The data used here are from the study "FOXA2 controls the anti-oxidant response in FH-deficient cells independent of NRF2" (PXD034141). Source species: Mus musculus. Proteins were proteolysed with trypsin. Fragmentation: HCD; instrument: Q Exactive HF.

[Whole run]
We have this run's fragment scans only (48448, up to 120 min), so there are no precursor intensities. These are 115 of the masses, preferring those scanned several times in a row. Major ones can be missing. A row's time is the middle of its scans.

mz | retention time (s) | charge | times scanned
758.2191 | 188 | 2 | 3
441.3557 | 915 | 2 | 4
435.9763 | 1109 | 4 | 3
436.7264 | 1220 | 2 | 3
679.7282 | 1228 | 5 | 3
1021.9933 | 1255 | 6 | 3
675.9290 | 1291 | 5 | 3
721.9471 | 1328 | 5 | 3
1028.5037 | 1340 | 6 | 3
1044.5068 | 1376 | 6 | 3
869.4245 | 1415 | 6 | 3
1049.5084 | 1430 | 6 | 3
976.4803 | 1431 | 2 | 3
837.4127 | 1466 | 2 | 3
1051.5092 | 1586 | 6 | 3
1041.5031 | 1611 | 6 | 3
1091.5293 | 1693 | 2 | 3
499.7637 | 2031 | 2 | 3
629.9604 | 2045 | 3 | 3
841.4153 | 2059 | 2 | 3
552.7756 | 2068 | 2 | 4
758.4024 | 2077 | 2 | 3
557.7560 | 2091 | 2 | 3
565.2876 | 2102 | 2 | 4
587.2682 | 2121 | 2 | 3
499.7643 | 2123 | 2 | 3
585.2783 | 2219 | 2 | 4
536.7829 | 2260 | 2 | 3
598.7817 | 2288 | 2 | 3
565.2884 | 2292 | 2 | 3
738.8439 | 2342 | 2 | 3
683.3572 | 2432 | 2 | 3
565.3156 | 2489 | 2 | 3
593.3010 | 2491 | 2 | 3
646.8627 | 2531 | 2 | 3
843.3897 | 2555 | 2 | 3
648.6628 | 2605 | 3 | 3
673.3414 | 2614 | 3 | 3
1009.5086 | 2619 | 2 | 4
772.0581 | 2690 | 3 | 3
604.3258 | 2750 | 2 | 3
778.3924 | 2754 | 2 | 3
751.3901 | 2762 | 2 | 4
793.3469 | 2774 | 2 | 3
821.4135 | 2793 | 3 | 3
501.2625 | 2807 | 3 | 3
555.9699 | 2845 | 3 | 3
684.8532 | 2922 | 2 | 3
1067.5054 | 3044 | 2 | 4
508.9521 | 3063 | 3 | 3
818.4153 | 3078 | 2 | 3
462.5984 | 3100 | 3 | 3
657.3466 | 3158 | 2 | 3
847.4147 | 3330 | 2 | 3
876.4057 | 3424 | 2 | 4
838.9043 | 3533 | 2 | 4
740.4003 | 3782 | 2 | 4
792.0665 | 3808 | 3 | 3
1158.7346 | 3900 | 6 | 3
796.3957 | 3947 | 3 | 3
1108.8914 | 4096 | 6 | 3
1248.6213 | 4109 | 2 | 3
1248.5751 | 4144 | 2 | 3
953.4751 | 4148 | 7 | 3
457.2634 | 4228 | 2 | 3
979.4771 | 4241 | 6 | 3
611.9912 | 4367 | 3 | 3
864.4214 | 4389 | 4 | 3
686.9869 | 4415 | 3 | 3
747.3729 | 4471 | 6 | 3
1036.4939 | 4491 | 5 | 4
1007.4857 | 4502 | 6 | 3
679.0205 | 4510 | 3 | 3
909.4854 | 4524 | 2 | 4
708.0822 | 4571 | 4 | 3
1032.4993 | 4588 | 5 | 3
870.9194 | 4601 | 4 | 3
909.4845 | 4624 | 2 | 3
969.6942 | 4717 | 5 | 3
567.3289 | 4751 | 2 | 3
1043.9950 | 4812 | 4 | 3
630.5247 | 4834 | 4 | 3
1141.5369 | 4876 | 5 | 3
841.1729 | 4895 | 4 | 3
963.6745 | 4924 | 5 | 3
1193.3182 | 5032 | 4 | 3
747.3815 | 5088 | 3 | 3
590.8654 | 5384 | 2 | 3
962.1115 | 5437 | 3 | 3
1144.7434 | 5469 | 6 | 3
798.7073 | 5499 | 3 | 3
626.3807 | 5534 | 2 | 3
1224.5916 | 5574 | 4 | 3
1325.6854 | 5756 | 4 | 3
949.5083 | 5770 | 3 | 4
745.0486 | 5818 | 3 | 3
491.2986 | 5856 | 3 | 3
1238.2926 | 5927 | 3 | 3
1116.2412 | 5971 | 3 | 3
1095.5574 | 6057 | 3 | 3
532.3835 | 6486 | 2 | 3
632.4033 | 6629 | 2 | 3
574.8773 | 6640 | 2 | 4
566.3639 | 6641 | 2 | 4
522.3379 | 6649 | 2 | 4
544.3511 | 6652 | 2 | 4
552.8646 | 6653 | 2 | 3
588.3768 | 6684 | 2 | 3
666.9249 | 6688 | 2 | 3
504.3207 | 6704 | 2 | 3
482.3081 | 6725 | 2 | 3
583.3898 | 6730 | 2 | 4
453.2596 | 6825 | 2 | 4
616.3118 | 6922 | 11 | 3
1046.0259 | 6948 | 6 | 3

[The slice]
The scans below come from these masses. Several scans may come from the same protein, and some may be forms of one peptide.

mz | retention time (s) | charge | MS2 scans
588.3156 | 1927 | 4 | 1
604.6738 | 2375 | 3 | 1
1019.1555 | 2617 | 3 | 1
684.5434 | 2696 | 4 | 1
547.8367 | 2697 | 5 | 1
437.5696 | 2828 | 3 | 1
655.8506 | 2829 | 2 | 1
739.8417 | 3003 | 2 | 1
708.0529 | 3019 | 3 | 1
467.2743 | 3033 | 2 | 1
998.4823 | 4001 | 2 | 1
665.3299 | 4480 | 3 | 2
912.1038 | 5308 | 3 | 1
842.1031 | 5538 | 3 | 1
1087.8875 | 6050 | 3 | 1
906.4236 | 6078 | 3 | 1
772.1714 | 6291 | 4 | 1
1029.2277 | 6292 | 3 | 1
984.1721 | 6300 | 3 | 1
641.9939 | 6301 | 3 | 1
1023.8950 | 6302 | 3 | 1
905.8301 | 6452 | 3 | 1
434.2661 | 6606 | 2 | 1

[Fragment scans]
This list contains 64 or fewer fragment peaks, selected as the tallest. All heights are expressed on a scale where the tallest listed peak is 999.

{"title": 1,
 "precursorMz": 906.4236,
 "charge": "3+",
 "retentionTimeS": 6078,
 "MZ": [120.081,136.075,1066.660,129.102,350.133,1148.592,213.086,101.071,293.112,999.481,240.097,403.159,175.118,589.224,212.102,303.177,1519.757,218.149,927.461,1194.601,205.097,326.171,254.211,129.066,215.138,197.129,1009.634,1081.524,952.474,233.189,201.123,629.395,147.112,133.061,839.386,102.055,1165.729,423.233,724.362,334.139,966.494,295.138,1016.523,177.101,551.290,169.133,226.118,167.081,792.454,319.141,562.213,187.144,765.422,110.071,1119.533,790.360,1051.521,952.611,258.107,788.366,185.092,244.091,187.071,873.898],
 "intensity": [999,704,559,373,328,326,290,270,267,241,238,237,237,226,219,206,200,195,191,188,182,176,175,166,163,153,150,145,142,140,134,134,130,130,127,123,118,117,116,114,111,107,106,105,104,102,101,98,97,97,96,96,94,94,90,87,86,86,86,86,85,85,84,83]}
Top candidate: [-17.0265]-QQYEGYGFEIPDILDSNTLQTFR (99%)
Source protein: Translation machinery-associated protein 16 (Tma16, Q9CR02)
Peaks accounted for: 101.07 Q immonium, 102.06 E immonium, 120.08 F immonium, 136.08 Y immonium, 175.12 y1, 212.10 a2, 240.10 b2, 326.17 IPD internal, 334.14 GFE internal, 350.13 YEG internal, 403.16 b3, 423.23 y3, 551.29 y4, 589.22 b5, 765.42 y6, 966.49 y8, 1081.52 y9, 1194.60 y10, 1519.76 y13

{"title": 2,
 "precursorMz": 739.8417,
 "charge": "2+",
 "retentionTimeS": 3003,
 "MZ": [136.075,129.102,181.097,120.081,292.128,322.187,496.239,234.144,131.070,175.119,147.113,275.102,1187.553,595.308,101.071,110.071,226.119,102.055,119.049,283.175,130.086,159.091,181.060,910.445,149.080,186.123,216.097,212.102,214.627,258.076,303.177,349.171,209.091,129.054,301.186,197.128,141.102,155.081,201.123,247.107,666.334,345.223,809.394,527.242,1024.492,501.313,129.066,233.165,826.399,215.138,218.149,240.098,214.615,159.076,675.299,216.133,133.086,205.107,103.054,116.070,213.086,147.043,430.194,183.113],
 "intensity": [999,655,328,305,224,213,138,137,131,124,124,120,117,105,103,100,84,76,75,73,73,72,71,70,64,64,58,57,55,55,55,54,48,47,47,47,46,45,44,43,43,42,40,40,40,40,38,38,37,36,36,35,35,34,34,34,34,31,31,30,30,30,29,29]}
Top candidate: YQYNTN[+0.9840]VVFDSK (95%)
Source protein: Vascular non-inflammatory molecule 3 (Vnn3, Q9QZ25)
Peaks accounted for: 101.07 Q immonium, 120.08 F immonium, 129.10 y1-H2O, 130.09 y1-NH3, 136.08 Y immonium, 147.11 y1, 216.10 NT internal, 216.13 y2-H2O, 234.14 y2, 275.10 b2-NH3, 292.13 b2, 349.17 y3, 430.19 NTN[+0.9840]V internal, 496.24 y4, 595.31 y5, 809.39 y7, 910.45 y8, 1024.49 y9, 1187.55 y10

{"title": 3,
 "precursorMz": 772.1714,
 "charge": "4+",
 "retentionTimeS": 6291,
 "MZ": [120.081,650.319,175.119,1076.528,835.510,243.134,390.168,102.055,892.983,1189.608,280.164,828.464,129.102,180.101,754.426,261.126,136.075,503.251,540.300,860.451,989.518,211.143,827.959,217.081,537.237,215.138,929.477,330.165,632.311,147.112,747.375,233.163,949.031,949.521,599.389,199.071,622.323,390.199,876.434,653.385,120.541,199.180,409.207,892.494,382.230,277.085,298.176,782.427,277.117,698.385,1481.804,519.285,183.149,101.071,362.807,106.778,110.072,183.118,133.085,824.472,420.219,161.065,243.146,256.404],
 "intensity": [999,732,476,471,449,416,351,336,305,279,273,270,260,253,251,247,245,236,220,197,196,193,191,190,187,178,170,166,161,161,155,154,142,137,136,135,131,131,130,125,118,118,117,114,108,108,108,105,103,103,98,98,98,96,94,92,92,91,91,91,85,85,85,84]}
Top candidate: LM[+15.9949]ELFPLSELIEFLEANEVPRPITLR (99%)
Source protein: 28S rRNA (cytosine-C(5))-methyltransferase (Nop2, Q922K7)
Peaks accounted for: 102.06 E immonium, 120.08 F immonium, 175.12 y1, 183.15 PL-CO internal, 199.07 SE-H2O internal, 211.14 PL internal, 215.14 IT internal, 217.08 SE internal, 243.13 EL internal, 261.13 b2, 277.09 M[+15.9949]E internal, 277.12 EF internal, 280.16 PLS-H2O internal, 298.18 PLS internal, 330.17 LSE internal, 390.17 b3, 390.20 ELF internal, 503.25 b4, 537.24 M[+15.9949]ELF internal, 540.30 PLSEL internal, 599.39 y5, 622.32 a5, 632.31 b5-H2O, 650.32 b5, 653.39 PLSELI internal, 747.38 b6, 754.43 y13^2, 827.96 y14^2, 828.46 y14^2+i, 835.51 y7-NH3, 860.45 b7, 892.49 y15^2, 929.48 b8-H2O, 949.03 y16^2, 1076.53 b9, 1189.61 b10

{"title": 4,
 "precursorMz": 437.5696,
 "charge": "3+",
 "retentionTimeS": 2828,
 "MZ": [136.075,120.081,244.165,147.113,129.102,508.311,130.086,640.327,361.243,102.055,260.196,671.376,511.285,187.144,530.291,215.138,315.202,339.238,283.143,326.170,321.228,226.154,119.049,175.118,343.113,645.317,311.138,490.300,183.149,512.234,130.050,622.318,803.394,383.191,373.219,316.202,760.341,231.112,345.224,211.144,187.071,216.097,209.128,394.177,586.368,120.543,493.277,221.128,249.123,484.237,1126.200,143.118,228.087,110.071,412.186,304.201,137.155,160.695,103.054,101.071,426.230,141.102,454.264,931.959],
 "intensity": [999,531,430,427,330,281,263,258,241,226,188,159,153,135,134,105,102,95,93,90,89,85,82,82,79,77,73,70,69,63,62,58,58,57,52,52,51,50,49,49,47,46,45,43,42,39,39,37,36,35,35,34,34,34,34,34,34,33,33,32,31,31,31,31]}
Top candidate: KPLDGEYFTLK (99%)
Source protein: Cellular tumor antigen p53 (Tp53, P02340)
Peaks accounted for: 102.06 E immonium, 120.08 F immonium, 129.10 y1-H2O, 130.09 y1-NH3, 136.08 Y immonium, 147.11 y1, 183.15 PL-CO internal, 187.07 GE internal, 187.14 TL-CO internal, 209.13 b2-NH3, 211.14 PL internal, 215.14 TL internal, 221.13 FT-CO internal, 226.15 b2, 231.11 FT-H2O internal, 249.12 FT internal, 260.20 y2, 283.14 YF-CO internal, 311.14 YF internal, 321.23 b3-H2O, 326.17 PLD internal, 339.24 b3, 361.24 y3, 383.19 PLDG internal, 394.18 YFT-H2O internal, 412.19 YFT internal, 454.26 b4, 490.30 y4-H2O, 493.28 b5-H2O, 508.31 y4, 511.29 b5, 512.23 PLDGE internal, 622.32 b6-H2O, 640.33 b6, 671.38 y5, 803.39 b7

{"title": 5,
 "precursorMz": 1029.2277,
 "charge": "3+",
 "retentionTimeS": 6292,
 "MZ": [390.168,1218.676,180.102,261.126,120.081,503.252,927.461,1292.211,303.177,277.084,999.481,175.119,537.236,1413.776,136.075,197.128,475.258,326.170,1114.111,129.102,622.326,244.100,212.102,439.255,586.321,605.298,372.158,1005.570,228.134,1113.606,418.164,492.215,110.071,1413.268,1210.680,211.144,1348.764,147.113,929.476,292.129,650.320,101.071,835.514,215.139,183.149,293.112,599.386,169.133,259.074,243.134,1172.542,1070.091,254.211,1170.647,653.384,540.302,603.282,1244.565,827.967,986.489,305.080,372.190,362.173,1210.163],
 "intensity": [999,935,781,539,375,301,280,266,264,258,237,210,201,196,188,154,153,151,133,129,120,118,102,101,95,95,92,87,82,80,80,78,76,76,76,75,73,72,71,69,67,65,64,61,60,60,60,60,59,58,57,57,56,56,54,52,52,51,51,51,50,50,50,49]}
The same neutral mass as scan 3, in a different charge state and at about the same time. Recurring here: scan 3's b2, b3, b4, b5, y1, y5 and y14^2.
Top candidate: LM[+15.9949]ELFPLSELIEFLEANEVPRPITLR (90%)
Source protein: 28S rRNA (cytosine-C(5))-methyltransferase (Nop2, Q922K7)
Peaks accounted for: 120.08 F immonium, 175.12 y1, 183.15 PL-CO internal, 197.13 b2-CH4SO, 211.14 PL internal, 215.14 IT internal, 243.13 EL internal, 259.07 M[+15.9949]E-H2O internal, 261.13 b2, 277.08 M[+15.9949]E internal, 326.17 b3-CH4SO, 362.17 a3, 372.16 b3-H2O, 390.17 b3, 439.26 b4-CH4SO, 475.26 a4, 503.25 b4, 537.24 M[+15.9949]ELF internal, 540.30 PLSEL internal, 586.32 b5-CH4SO, 599.39 y5, 622.33 a5, 650.32 b5, 653.38 PLSELI internal, 827.97 y14^2, 835.51 y7-NH3, 929.48 b8-H2O, 1005.57 y17^2, 1070.09 y18^2, 1113.61 y19^2, 1114.11 y19^2+i, 1210.16 y21-NH3^2, 1218.68 y21^2, 1292.21 y22^2, 1413.27 y24^2, 1413.78 y24^2+i

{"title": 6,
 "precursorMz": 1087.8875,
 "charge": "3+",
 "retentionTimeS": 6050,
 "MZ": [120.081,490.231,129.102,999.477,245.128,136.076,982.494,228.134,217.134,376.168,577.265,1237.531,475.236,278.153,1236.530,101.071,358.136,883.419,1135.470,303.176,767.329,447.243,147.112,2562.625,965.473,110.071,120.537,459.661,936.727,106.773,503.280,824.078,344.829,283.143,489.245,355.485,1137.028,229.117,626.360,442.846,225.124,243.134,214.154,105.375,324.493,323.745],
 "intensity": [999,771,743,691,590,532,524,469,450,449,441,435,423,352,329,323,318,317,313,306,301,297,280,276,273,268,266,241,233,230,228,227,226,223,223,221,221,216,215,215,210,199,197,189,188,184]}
Top candidate: NDQLANQVVVQLLPFMVITSNDIESPDMK picked at isotope +3 (70%); or NDQLANQVVVQLLPFMVITSN[+0.9840]DIESPDMK picked at isotope +2 (15%)
The 1 Da shift has two readings: isotope or deamidation.
Source protein: HEAT repeat-containing protein 1 (Heatr1, G3X9B1)
Fragments explained for the first candidate: 101.07 Q immonium, 120.08 F immonium, 129.10 y1-H2O, 147.11 y1, 278.15 y2, 358.14 b3, 376.17 PFM internal, 475.24 PFMV internal, 490.23 y4, 577.27 y5, 767.33 b7-NH3, 883.42 b8, 965.47 b9-NH3, 982.49 b9, 1236.53 y11, 1237.53 y11+i

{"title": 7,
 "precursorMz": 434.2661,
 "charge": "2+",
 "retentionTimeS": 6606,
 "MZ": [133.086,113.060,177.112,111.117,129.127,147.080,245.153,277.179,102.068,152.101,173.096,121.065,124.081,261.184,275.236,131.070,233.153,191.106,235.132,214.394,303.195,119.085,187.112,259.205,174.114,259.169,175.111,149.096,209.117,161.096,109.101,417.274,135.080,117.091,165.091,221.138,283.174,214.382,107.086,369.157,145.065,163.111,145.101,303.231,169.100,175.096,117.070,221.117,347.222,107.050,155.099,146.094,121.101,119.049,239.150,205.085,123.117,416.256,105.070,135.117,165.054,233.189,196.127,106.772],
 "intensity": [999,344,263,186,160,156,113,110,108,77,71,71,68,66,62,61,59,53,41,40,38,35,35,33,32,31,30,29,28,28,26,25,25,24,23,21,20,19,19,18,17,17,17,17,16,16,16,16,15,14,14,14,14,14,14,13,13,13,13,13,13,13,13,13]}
Top candidate: unknown

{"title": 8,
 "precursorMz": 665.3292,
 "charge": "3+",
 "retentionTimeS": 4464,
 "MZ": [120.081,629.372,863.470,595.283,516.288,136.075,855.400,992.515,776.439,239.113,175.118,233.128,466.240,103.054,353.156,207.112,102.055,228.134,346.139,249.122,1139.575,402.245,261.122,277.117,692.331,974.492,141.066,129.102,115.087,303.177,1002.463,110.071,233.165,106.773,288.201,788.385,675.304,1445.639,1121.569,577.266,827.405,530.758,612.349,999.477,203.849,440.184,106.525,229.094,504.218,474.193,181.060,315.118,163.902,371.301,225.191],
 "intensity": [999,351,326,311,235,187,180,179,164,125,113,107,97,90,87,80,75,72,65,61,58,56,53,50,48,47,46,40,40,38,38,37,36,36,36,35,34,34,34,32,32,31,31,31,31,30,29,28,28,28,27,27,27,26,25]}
Top candidate: THNLEPYFESFINNLR (99%)
Source protein: Keratin, type II cytoskeletal 1 (KRT1, P04264, Homo sapiens) (or a close relative), a common contaminant
Peaks accounted for: 102.06 E immonium, 110.07 H immonium, 120.08 F immonium, 136.08 Y immonium, 175.12 y1, 228.13 NL internal, 229.09 NN internal, 233.13 PY-CO internal, 239.11 b2, 249.12 FE-CO internal, 261.12 PY internal, 277.12 FE internal, 288.20 y2, 353.16 b3, 402.25 y3, 440.18 YFE internal, 466.24 b4, 516.29 y4, 577.27 b5-H2O, 595.28 b5, 612.35 y5-NH3, 629.37 y5, 675.30 b6-NH3, 692.33 b6, 776.44 y6, 827.41 a7, 855.40 b7, 863.47 y7, 992.52 y8, 1002.46 b8, 1121.57 y9-H2O, 1139.58 y9

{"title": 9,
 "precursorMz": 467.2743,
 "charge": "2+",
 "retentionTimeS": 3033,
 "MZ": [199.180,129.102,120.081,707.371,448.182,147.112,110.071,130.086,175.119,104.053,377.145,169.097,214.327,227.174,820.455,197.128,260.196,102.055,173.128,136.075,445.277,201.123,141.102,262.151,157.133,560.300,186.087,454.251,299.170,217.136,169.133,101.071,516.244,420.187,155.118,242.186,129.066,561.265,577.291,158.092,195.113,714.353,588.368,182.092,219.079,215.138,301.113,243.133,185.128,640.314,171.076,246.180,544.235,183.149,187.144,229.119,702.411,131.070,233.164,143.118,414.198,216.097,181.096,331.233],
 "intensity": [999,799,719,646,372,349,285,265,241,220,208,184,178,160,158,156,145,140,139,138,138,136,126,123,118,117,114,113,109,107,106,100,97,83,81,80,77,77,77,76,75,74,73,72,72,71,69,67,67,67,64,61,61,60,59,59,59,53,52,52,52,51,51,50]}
Top candidate: ILFDNAIK (99%)
Source protein: Asparagine synthetase [glutamine-hydrolyzing] (Asns, Q61024)
Peaks accounted for: 120.08 F immonium, 129.10 y1-H2O, 130.09 y1-NH3, 147.11 y1, 199.18 a2, 227.17 b2, 242.19 y2-H2O, 260.20 y2, 299.17 NAI internal, 301.11 DNA internal, 331.23 y3, 377.15 FDN internal, 414.20 DNAI internal, 445.28 y4, 448.18 FDNA internal, 560.30 y5, 707.37 y6, 820.46 y7

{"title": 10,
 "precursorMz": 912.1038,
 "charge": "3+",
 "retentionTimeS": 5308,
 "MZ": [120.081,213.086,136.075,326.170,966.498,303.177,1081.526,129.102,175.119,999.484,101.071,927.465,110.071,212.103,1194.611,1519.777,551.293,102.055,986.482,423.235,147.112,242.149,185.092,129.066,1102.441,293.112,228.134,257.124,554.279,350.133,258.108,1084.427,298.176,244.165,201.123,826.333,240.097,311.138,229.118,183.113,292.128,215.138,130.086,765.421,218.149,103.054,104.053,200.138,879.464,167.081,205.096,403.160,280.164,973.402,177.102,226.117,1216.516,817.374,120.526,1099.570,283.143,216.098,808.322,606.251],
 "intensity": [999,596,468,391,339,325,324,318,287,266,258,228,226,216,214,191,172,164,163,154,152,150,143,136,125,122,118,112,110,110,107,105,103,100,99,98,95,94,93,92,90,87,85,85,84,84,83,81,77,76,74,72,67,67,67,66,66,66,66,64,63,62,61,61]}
Compared with scan 1, this peptide measures about 17.04 Da heavier. Shared peaks include scan 1's y1, y3, y4, y6, y8, y9, y10 and y13. Moved by the same mass: that scan's b5 to 606.25.
Top candidate: QQYEGYGFEIPDILDSNTLQTFR (99%)
Source protein: Translation machinery-associated protein 16 (Tma16, Q9CR02)
Peaks accounted for: 101.07 a1, 102.06 E immonium, 120.08 F immonium, 136.08 Y immonium, 175.12 y1, 177.10 GF-CO internal, 185.09 PD-CO internal, 201.12 DI-CO internal, 205.10 GF internal, 213.09 PD internal, 215.14 TL internal, 216.10 NT internal, 229.12 DI internal, 240.10 b2-NH3, 242.15 LQ internal, 257.12 b2, 292.13 QY internal, 293.11 YE internal, 326.17 IPD internal, 350.13 YEG internal, 403.16 b3-NH3, 423.24 y3, 551.29 y4, 554.28 PDILD internal, 606.25 b5, 765.42 y6, 808.32 b7-H2O, 826.33 b7, 879.46 y7, 966.50 y8, 973.40 b8, 1081.53 y9, 1084.43 b9-H2O, 1102.44 b9, 1194.61 y10, 1519.78 y13

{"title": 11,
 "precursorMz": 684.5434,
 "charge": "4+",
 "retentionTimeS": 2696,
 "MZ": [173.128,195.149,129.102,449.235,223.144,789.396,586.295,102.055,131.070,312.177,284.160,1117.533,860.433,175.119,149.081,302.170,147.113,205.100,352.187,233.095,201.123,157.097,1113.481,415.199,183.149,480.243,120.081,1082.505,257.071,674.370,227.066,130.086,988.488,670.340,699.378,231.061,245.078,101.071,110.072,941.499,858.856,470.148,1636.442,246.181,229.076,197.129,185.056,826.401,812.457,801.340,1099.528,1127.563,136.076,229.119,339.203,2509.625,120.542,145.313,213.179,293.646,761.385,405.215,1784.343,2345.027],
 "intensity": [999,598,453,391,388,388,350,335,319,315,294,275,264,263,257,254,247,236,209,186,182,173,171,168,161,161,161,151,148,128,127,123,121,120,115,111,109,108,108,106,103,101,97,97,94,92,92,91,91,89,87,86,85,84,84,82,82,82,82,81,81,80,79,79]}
Top candidate: SLTMVEDNEDDDEDGEELLHHHR (99%)
Source protein: Prelamin-A/C (Lmna, P48678)
Peaks accounted for: 102.06 E immonium, 110.07 H immonium, 173.13 a2, 175.12 y1, 201.12 b2, 284.16 b3-H2O, 293.65 y4^2, 302.17 b3, 312.18 y2, 415.20 b4-H2O, 449.24 y3, 586.30 y4, 699.38 y5, 801.34 y13^2, 812.46 y6, 858.86 y14^2, 941.50 y7, 1127.56 y9

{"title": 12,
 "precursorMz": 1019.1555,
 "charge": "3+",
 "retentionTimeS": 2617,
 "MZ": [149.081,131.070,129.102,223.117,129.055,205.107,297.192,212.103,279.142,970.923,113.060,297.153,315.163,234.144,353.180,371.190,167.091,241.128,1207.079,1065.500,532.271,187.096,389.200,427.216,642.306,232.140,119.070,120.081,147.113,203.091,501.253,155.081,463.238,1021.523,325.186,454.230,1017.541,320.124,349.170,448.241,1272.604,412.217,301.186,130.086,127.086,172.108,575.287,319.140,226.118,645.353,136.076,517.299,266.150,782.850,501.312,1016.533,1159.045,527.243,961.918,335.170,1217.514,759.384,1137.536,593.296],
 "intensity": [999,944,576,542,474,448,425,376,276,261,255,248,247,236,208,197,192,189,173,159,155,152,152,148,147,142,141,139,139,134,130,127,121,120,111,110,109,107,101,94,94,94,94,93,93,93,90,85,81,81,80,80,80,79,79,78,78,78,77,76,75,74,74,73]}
Top candidate: GPGLSTEPSVPDAQVSTRPSQSAGNADVN[+0.9840]SK picked at isotope +1 (90%)
Source protein: 28S rRNA (cytosine-C(5))-methyltransferase (Nop2, Q922K7)
Peaks accounted for: 127.09 a2, 129.10 y1-H2O, 130.09 y1-NH3, 147.11 y1, 155.08 b2, 212.10 b3, 234.14 y2, 297.19 a4, 325.19 b4, 349.17 y3, 412.22 b5, 448.24 y4, 642.31 b7, 1065.50 y21^2, 1137.54 b12, 1207.08 y24^2

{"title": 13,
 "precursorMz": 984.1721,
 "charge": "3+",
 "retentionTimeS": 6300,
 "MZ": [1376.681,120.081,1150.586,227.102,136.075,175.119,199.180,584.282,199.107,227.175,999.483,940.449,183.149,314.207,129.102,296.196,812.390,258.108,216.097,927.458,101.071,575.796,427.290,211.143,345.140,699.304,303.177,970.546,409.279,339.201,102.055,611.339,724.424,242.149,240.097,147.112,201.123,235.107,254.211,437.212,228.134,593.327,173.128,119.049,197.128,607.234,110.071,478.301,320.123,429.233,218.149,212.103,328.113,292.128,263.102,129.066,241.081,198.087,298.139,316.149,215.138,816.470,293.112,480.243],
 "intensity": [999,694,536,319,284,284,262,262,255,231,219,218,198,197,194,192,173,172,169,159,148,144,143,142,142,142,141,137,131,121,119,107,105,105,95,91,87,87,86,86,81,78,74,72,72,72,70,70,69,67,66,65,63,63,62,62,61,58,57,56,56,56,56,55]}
Top candidate: ILSILDSIDFSQEIPEPLQLDFFDR (99%)
Source protein: MKIAA0225 protein (Nup205, Q6ZQG1)
Peaks accounted for: 101.07 Q immonium, 102.06 E immonium, 120.08 F immonium, 173.13 LS-CO internal, 175.12 y1, 183.15 IP-CO internal, 198.09 SQ-H2O internal, 199.11 PE-CO internal, 199.18 a2, 201.12 LS internal, 211.14 IP internal, 216.10 SQ internal, 227.10 PE internal, 227.18 b2, 235.11 FS internal, 240.10 QE-H2O internal, 242.15 LQ internal, 258.11 QE internal, 263.10 DF internal, 296.20 b3-H2O, 298.14 LDS-H2O internal, 314.21 b3, 316.15 LDS internal, 339.20 PLQ internal, 345.14 SQE internal, 409.28 b4-H2O, 427.29 b4, 429.23 SILD internal, 437.21 y3, 575.80 y9^2, 584.28 y4, 699.30 y5, 724.42 b7-H2O, 812.39 y6, 940.45 y7, 970.55 b9, 1150.59 y9, 1376.68 y11

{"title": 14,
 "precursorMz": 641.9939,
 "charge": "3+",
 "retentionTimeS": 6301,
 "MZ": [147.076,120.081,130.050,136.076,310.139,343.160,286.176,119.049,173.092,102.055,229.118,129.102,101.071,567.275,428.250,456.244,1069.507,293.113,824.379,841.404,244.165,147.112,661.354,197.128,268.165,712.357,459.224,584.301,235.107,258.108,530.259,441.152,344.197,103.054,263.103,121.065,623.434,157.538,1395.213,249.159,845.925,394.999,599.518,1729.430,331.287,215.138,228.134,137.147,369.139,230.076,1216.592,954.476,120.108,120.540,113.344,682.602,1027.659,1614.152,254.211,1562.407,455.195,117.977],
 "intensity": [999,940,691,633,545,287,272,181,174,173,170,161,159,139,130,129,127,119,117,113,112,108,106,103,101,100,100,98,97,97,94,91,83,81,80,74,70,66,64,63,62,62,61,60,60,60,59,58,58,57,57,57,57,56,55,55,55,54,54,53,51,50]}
Top candidate: LDNLQQEIDFLTALYQ (99%)
Source protein: Keratin, type II cytoskeletal 1 (KRT1, P04264, Homo sapiens) (or a close relative), a common contaminant
Peaks accounted for: 101.07 Q immonium, 102.06 E immonium, 120.08 F immonium, 130.05 y1-NH3, 136.08 Y immonium, 147.08 y1, 173.09 TA internal, 197.13 LT-H2O internal, 215.14 LT internal, 228.13 NL internal, 229.12 b2, 230.08 DN internal, 235.11 DF-CO internal, 258.11 QE internal, 263.10 DF internal, 268.17 LTA-H2O internal, 286.18 LTA internal, 293.11 y2-NH3, 310.14 y2, 343.16 b3, 428.25 a4, 456.24 b4, 567.28 b5-NH3, 584.30 b5, 712.36 b6, 824.38 b7-NH3, 841.40 b7, 954.48 b8, 1069.51 b9, 1216.59 b10

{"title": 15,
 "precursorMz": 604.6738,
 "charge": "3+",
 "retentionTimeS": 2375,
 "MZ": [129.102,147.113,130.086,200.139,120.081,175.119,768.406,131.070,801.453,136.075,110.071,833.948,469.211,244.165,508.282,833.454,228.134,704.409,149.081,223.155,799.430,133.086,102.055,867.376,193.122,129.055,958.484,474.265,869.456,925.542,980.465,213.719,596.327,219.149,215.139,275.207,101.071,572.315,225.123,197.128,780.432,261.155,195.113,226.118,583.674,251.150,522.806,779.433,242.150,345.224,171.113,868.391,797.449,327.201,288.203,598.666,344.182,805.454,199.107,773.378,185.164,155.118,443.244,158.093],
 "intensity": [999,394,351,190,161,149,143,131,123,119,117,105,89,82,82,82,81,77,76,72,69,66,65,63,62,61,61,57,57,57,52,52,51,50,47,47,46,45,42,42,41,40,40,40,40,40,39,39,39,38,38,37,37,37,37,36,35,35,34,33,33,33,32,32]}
Top candidate: not identified

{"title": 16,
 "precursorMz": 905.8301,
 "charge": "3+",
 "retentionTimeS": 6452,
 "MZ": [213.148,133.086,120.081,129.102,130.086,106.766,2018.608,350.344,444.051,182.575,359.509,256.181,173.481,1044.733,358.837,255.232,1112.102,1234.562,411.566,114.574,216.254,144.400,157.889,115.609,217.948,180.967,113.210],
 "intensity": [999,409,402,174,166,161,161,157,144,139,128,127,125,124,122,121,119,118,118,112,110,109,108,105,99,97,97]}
Top candidate: none found

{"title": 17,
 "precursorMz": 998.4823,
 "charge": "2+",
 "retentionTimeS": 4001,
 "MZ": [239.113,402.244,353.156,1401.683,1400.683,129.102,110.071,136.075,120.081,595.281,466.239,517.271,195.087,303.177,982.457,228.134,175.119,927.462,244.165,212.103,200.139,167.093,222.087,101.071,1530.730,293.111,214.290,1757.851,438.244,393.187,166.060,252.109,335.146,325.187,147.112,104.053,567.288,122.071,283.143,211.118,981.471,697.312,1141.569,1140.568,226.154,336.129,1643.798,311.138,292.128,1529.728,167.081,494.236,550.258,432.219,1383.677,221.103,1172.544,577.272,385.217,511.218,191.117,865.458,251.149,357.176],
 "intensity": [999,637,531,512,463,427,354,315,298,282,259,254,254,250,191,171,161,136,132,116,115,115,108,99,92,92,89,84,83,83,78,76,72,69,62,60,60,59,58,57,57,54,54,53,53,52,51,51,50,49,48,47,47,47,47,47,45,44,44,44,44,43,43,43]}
Top candidate: THNLEPYFESFIN[+0.9840]NLR picked at isotope +1 (80%)
Source protein: Keratin, type II cytoskeletal 1 (KRT1, P04264, Homo sapiens) (or a close relative), a common contaminant, if the peptide is right
Peaks accounted for: 110.07 H immonium, 120.08 F immonium, 136.08 Y immonium, 175.12 y1, 200.14 NL-CO internal, 211.12 a2, 221.10 b2-H2O, 228.13 NL internal, 239.11 b2, 252.11 HN internal, 283.14 YF-CO internal, 311.14 YF internal, 335.15 b3-H2O, 336.13 b3-NH3, 353.16 b3, 357.18 NLE internal, 385.22 y3-NH3, 402.24 y3, 438.24 a4, 466.24 b4, 494.24 HNLE internal, 511.22 FESF internal, 517.27 y4, 567.29 a5, 577.27 b5-H2O, 595.28 b5, 1140.57 y9, 1141.57 y9+i, 1400.68 y11, 1401.68 y11+i, 1529.73 y12, 1530.73 y12+i

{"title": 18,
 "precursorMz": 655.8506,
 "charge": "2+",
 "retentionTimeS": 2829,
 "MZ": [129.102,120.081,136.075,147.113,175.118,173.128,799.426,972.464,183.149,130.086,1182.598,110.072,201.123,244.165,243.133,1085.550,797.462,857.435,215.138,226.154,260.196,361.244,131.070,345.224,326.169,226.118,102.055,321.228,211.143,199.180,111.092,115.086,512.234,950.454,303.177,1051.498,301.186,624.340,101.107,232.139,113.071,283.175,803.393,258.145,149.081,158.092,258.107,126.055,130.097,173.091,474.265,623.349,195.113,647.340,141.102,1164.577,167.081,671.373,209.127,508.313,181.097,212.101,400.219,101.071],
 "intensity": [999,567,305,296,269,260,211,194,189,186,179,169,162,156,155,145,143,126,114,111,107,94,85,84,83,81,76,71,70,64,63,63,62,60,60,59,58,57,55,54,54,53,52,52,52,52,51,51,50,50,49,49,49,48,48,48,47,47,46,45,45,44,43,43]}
The same neutral mass as scan 4, in a different charge state and at about the same time. Shared peaks include that scan's b2, b7, y1, y2, y3, y4 and y5.
Top candidate: KPLDGEYFTLK (99%)
Source protein: Cellular tumor antigen p53 (Tp53, P02340)
Peaks accounted for: 101.11 a1, 102.06 E immonium, 120.08 F immonium, 129.10 y1-H2O, 130.09 y1-NH3, 136.08 Y immonium, 147.11 y1, 209.13 b2-NH3, 226.15 b2, 260.20 y2, 321.23 b3-H2O, 326.17 PLD internal, 361.24 y3, 508.31 y4, 512.23 PLDGE internal, 647.34 precursor-NH3^2, 671.37 y5, 803.39 b7, 857.44 y7, 950.45 b8, 972.46 y8, 1051.50 b9, 1085.55 y9, 1164.58 b10, 1182.60 y10

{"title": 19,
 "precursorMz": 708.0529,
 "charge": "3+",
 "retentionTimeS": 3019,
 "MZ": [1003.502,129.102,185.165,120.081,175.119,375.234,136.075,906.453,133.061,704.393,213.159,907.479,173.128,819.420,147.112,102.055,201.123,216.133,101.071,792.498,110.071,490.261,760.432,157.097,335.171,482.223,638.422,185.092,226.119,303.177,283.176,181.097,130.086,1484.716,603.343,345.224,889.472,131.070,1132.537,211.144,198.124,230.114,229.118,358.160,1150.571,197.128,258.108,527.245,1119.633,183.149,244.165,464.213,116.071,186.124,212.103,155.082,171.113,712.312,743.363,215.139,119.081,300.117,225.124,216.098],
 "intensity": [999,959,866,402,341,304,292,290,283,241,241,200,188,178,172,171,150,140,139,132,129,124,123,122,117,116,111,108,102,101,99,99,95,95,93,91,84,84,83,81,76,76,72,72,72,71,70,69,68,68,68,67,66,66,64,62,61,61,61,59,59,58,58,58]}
Top candidate: VISKPLPGPTEPSDTLDSIR (99%)
Source protein: Smoothelin (Smtn, Q921U8)
Peaks accounted for: 102.06 E immonium, 155.08 PG internal, 157.10 PS-CO internal, 173.13 IS-CO internal, 175.12 y1, 183.15 PL-CO internal, 185.09 PS internal, 185.17 a2, 197.13 TL-H2O internal, 198.12 SK-H2O internal, 201.12 IS internal, 211.14 PL internal, 213.16 b2, 215.14 TL internal, 216.13 SK internal, 229.12 LD internal, 300.12 PSD internal, 375.23 y3, 482.22 PGPTE internal, 490.26 y4, 603.34 y5, 638.42 b6, 704.39 y6, 792.50 b8, 819.42 y7, 906.45 y8, 1003.50 y9, 1119.63 b11, 1132.54 y10, 1484.72 y14

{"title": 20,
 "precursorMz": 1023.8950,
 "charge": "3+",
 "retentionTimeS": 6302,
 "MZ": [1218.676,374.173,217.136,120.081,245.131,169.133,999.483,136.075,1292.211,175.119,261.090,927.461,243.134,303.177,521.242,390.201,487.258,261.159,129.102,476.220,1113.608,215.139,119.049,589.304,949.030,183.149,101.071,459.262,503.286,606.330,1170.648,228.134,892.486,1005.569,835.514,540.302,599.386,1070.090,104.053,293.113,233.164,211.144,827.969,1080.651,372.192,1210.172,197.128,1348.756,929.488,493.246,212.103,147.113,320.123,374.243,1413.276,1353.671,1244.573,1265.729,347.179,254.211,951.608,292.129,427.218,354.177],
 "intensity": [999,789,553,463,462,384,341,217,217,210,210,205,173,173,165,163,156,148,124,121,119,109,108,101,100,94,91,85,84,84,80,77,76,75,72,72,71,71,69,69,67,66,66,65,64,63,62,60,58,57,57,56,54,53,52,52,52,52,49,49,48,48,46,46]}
Compared with scan 3, the neutral mass is about 15.99 Da lighter. Shared peaks include that scan's y1, y5, y14^2, y15^2 and y16^2. Shifted by that mass: that scan's b2 to 245.13, b3 to 374.17, b4 to 487.26.
Top candidate: LMELFPLSELIEFLEANEVPRPITLR (99%)
Source protein: 28S rRNA (cytosine-C(5))-methyltransferase (Nop2, Q922K7)
Peaks accounted for: 104.05 M immonium, 120.08 F immonium, 169.13 VP-CO internal, 175.12 y1, 183.15 PL-CO internal, 197.13 VP internal, 211.14 PL internal, 215.14 IT internal, 217.14 a2, 233.16 LF-CO internal, 243.13 EL internal, 245.13 b2, 261.09 ME internal, 261.16 LF internal, 372.19 ELF-H2O internal, 374.17 b3, 390.20 ELF internal, 427.22 PLSE internal, 459.26 a4, 487.26 b4, 503.29 LIEF internal, 521.24 MELF internal, 540.30 PLSEL internal, 599.39 y5, 827.97 y14^2, 835.51 y7-NH3, 892.49 y15^2, 949.03 y16^2, 951.61 y8, 1005.57 y17^2, 1070.09 y18^2, 1080.65 y9, 1113.61 y19^2, 1210.17 y21-NH3^2, 1218.68 y21^2, 1265.73 y11, 1292.21 y22^2, 1348.76 y23^2, 1413.28 y24^2

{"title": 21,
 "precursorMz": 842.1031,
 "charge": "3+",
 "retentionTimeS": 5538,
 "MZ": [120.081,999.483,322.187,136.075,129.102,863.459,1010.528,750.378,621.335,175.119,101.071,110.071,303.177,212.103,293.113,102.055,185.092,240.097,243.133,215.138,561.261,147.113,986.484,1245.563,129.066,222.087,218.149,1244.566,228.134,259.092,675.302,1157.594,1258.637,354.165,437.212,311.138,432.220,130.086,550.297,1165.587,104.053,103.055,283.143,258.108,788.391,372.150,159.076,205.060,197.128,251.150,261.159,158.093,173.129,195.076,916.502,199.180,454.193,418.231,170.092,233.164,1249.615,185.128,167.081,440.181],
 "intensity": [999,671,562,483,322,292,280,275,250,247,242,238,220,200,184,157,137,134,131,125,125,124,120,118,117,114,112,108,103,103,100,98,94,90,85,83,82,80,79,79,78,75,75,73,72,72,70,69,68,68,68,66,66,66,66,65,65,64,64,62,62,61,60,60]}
Top candidate: EELLSHQSQLTTFFLEALDFR (90%)
Source protein: HEAT repeat-containing protein 1 (Heatr1, G3X9B1)
Peaks accounted for: 101.07 Q immonium, 102.06 a1, 110.07 H immonium, 120.08 F immonium, 158.09 y1-NH3, 175.12 y1, 185.13 AL internal, 197.13 LT-H2O internal, 215.14 LT internal, 233.16 FL-CO internal, 243.13 EL internal, 259.09 b2, 261.16 FL internal, 322.19 y2, 354.17 b3-H2O, 437.21 y3, 550.30 y4, 621.34 y5, 750.38 y6, 863.46 y7, 1010.53 y8, 1157.59 y9, 1165.59 b10, 1249.62 b11-NH3, 1258.64 y10

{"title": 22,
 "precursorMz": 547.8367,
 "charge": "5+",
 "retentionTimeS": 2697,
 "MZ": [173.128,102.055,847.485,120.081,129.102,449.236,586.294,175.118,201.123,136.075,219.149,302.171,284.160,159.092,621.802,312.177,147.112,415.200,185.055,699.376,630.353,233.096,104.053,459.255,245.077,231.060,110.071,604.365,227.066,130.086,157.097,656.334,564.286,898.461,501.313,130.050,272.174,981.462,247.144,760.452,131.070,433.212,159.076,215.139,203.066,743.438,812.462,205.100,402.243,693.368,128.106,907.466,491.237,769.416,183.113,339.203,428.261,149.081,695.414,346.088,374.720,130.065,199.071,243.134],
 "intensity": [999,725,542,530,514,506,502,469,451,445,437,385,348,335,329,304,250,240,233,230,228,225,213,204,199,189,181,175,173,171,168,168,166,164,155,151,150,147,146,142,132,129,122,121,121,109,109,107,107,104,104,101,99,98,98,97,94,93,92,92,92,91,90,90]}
Same neutral mass as scan 11, in a different charge state and at about the same time. The peaks in common include scan 11's b2, b3, y1, y2, y3, y4, y5 and y6.
Top candidate: SLTMVEDNEDDDEDGEELLHHHR (99%)
Source protein: Prelamin-A/C (Lmna, P48678)
Peaks accounted for: 102.06 E immonium, 104.05 M immonium, 110.07 H immonium, 173.13 a2, 175.12 y1, 183.11 b2-H2O, 201.12 b2, 284.16 b3-H2O, 302.17 b3, 312.18 y2, 346.09 DDD internal, 415.20 b4-H2O, 433.21 b4, 449.24 y3, 564.29 y9^2, 586.29 y4, 621.80 y10^2, 699.38 y5, 812.46 y6

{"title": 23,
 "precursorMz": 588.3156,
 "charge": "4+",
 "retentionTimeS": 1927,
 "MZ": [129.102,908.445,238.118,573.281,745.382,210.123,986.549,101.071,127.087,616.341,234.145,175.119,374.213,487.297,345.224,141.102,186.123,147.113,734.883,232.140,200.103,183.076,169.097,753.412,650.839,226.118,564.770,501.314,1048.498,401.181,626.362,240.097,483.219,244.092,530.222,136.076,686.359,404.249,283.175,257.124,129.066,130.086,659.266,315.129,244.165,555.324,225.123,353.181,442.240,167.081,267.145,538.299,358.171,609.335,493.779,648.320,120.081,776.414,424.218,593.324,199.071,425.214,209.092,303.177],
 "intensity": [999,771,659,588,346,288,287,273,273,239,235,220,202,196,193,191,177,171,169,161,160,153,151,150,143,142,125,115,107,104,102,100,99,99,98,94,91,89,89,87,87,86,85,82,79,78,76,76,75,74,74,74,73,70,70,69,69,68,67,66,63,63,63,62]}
Top candidate: GKQQLAQQPAN[+0.9840]GAAPLKEDAVSK (98%)
Source protein: 28S rRNA (cytosine-C(5))-methyltransferase (Nop2, Q922K7)
Peaks accounted for: 101.07 Q immonium, 129.10 y1-H2O, 130.09 y1-NH3, 147.11 y1, 169.10 b2-NH3, 186.12 b2, 200.10 GAA internal, 234.15 y2, 244.09 AN[+0.9840]G internal, 315.13 AN[+0.9840]GA internal, 404.25 y4, 425.21 b4-NH3, 442.24 b4, 483.22 PAN[+0.9840]GAA internal, 493.78 y9^2, 538.30 b5-NH3, 555.32 b5, 593.32 y12^2, 609.34 b6-NH3, 626.36 b6, 648.32 y6, 650.84 y13^2, 686.36 y14^2, 734.88 y15^2, 776.41 y7, 986.55 y9

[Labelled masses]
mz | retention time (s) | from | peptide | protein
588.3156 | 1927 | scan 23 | GKQQLAQQPAN[+0.9840]GAAPLKEDAVSK | Nop2
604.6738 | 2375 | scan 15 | no label | -
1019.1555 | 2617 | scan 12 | GPGLSTEPSVPDAQVSTRPSQSAGNADVN[+0.9840]SK picked at isotope +1 | Nop2
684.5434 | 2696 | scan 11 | SLTMVEDNEDDDEDGEELLHHHR | Lmna
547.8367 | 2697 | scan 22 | SLTMVEDNEDDDEDGEELLHHHR | Lmna
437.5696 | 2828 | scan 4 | KPLDGEYFTLK | Tp53
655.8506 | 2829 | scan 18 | KPLDGEYFTLK | Tp53
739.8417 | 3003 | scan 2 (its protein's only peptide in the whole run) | YQYNTN[+0.9840]VVFDSK | Vnn3 (rests on one peptide)
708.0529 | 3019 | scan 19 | VISKPLPGPTEPSDTLDSIR | Smtn
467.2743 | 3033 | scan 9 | ILFDNAIK | Asns
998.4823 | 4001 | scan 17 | THNLEPYFESFIN[+0.9840]NLR picked at isotope +1 (uncertain) | KRT1 of Homo sapiens (or a close relative), a contaminant, if the peptide is right
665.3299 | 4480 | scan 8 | THNLEPYFESFINNLR | KRT1 of Homo sapiens (or a close relative), a contaminant
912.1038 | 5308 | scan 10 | QQYEGYGFEIPDILDSNTLQTFR | Tma16
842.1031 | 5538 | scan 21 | EELLSHQSQLTTFFLEALDFR | Heatr1
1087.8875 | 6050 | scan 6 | NDQLANQVVVQLLPFMVITSNDIESPDMK picked at isotope +3 (uncertain) | Heatr1
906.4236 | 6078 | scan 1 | [-17.0265]-QQYEGYGFEIPDILDSNTLQTFR | Tma16
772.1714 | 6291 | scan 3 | LM[+15.9949]ELFPLSELIEFLEANEVPRPITLR | Nop2
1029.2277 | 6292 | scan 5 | LM[+15.9949]ELFPLSELIEFLEANEVPRPITLR | Nop2
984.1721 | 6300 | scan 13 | ILSILDSIDFSQEIPEPLQLDFFDR | Nup205
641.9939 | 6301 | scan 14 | LDNLQQEIDFLTALYQ | KRT1 of Homo sapiens (or a close relative), a contaminant
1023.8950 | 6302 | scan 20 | LMELFPLSELIEFLEANEVPRPITLR | Nop2
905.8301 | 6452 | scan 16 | no label | -
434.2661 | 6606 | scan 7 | no label | -

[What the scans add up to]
- Scans 3, 5, 12, 20 and 23: 3 peptides of 28S rRNA (cytosine-C(5))-methyltransferase (Nop2, Q922K7). These scans cover residues 273-298, 641-671 and 737-759 of its 793 residues.
- Scans 6 and 21: 2 peptides of HEAT repeat-containing protein 1 (Heatr1, G3X9B1). These scans cover residues 592-620 and 1857-1877 of its 2143 residues.
- Scans 8 and 14: 2 peptides of Keratin, type II cytoskeletal 1 (KRT1, P04264, Homo sapiens), a common contaminant. These scans cover residues 224-239 and 305-320 of its 644 residues. Scan 17 may belong here too.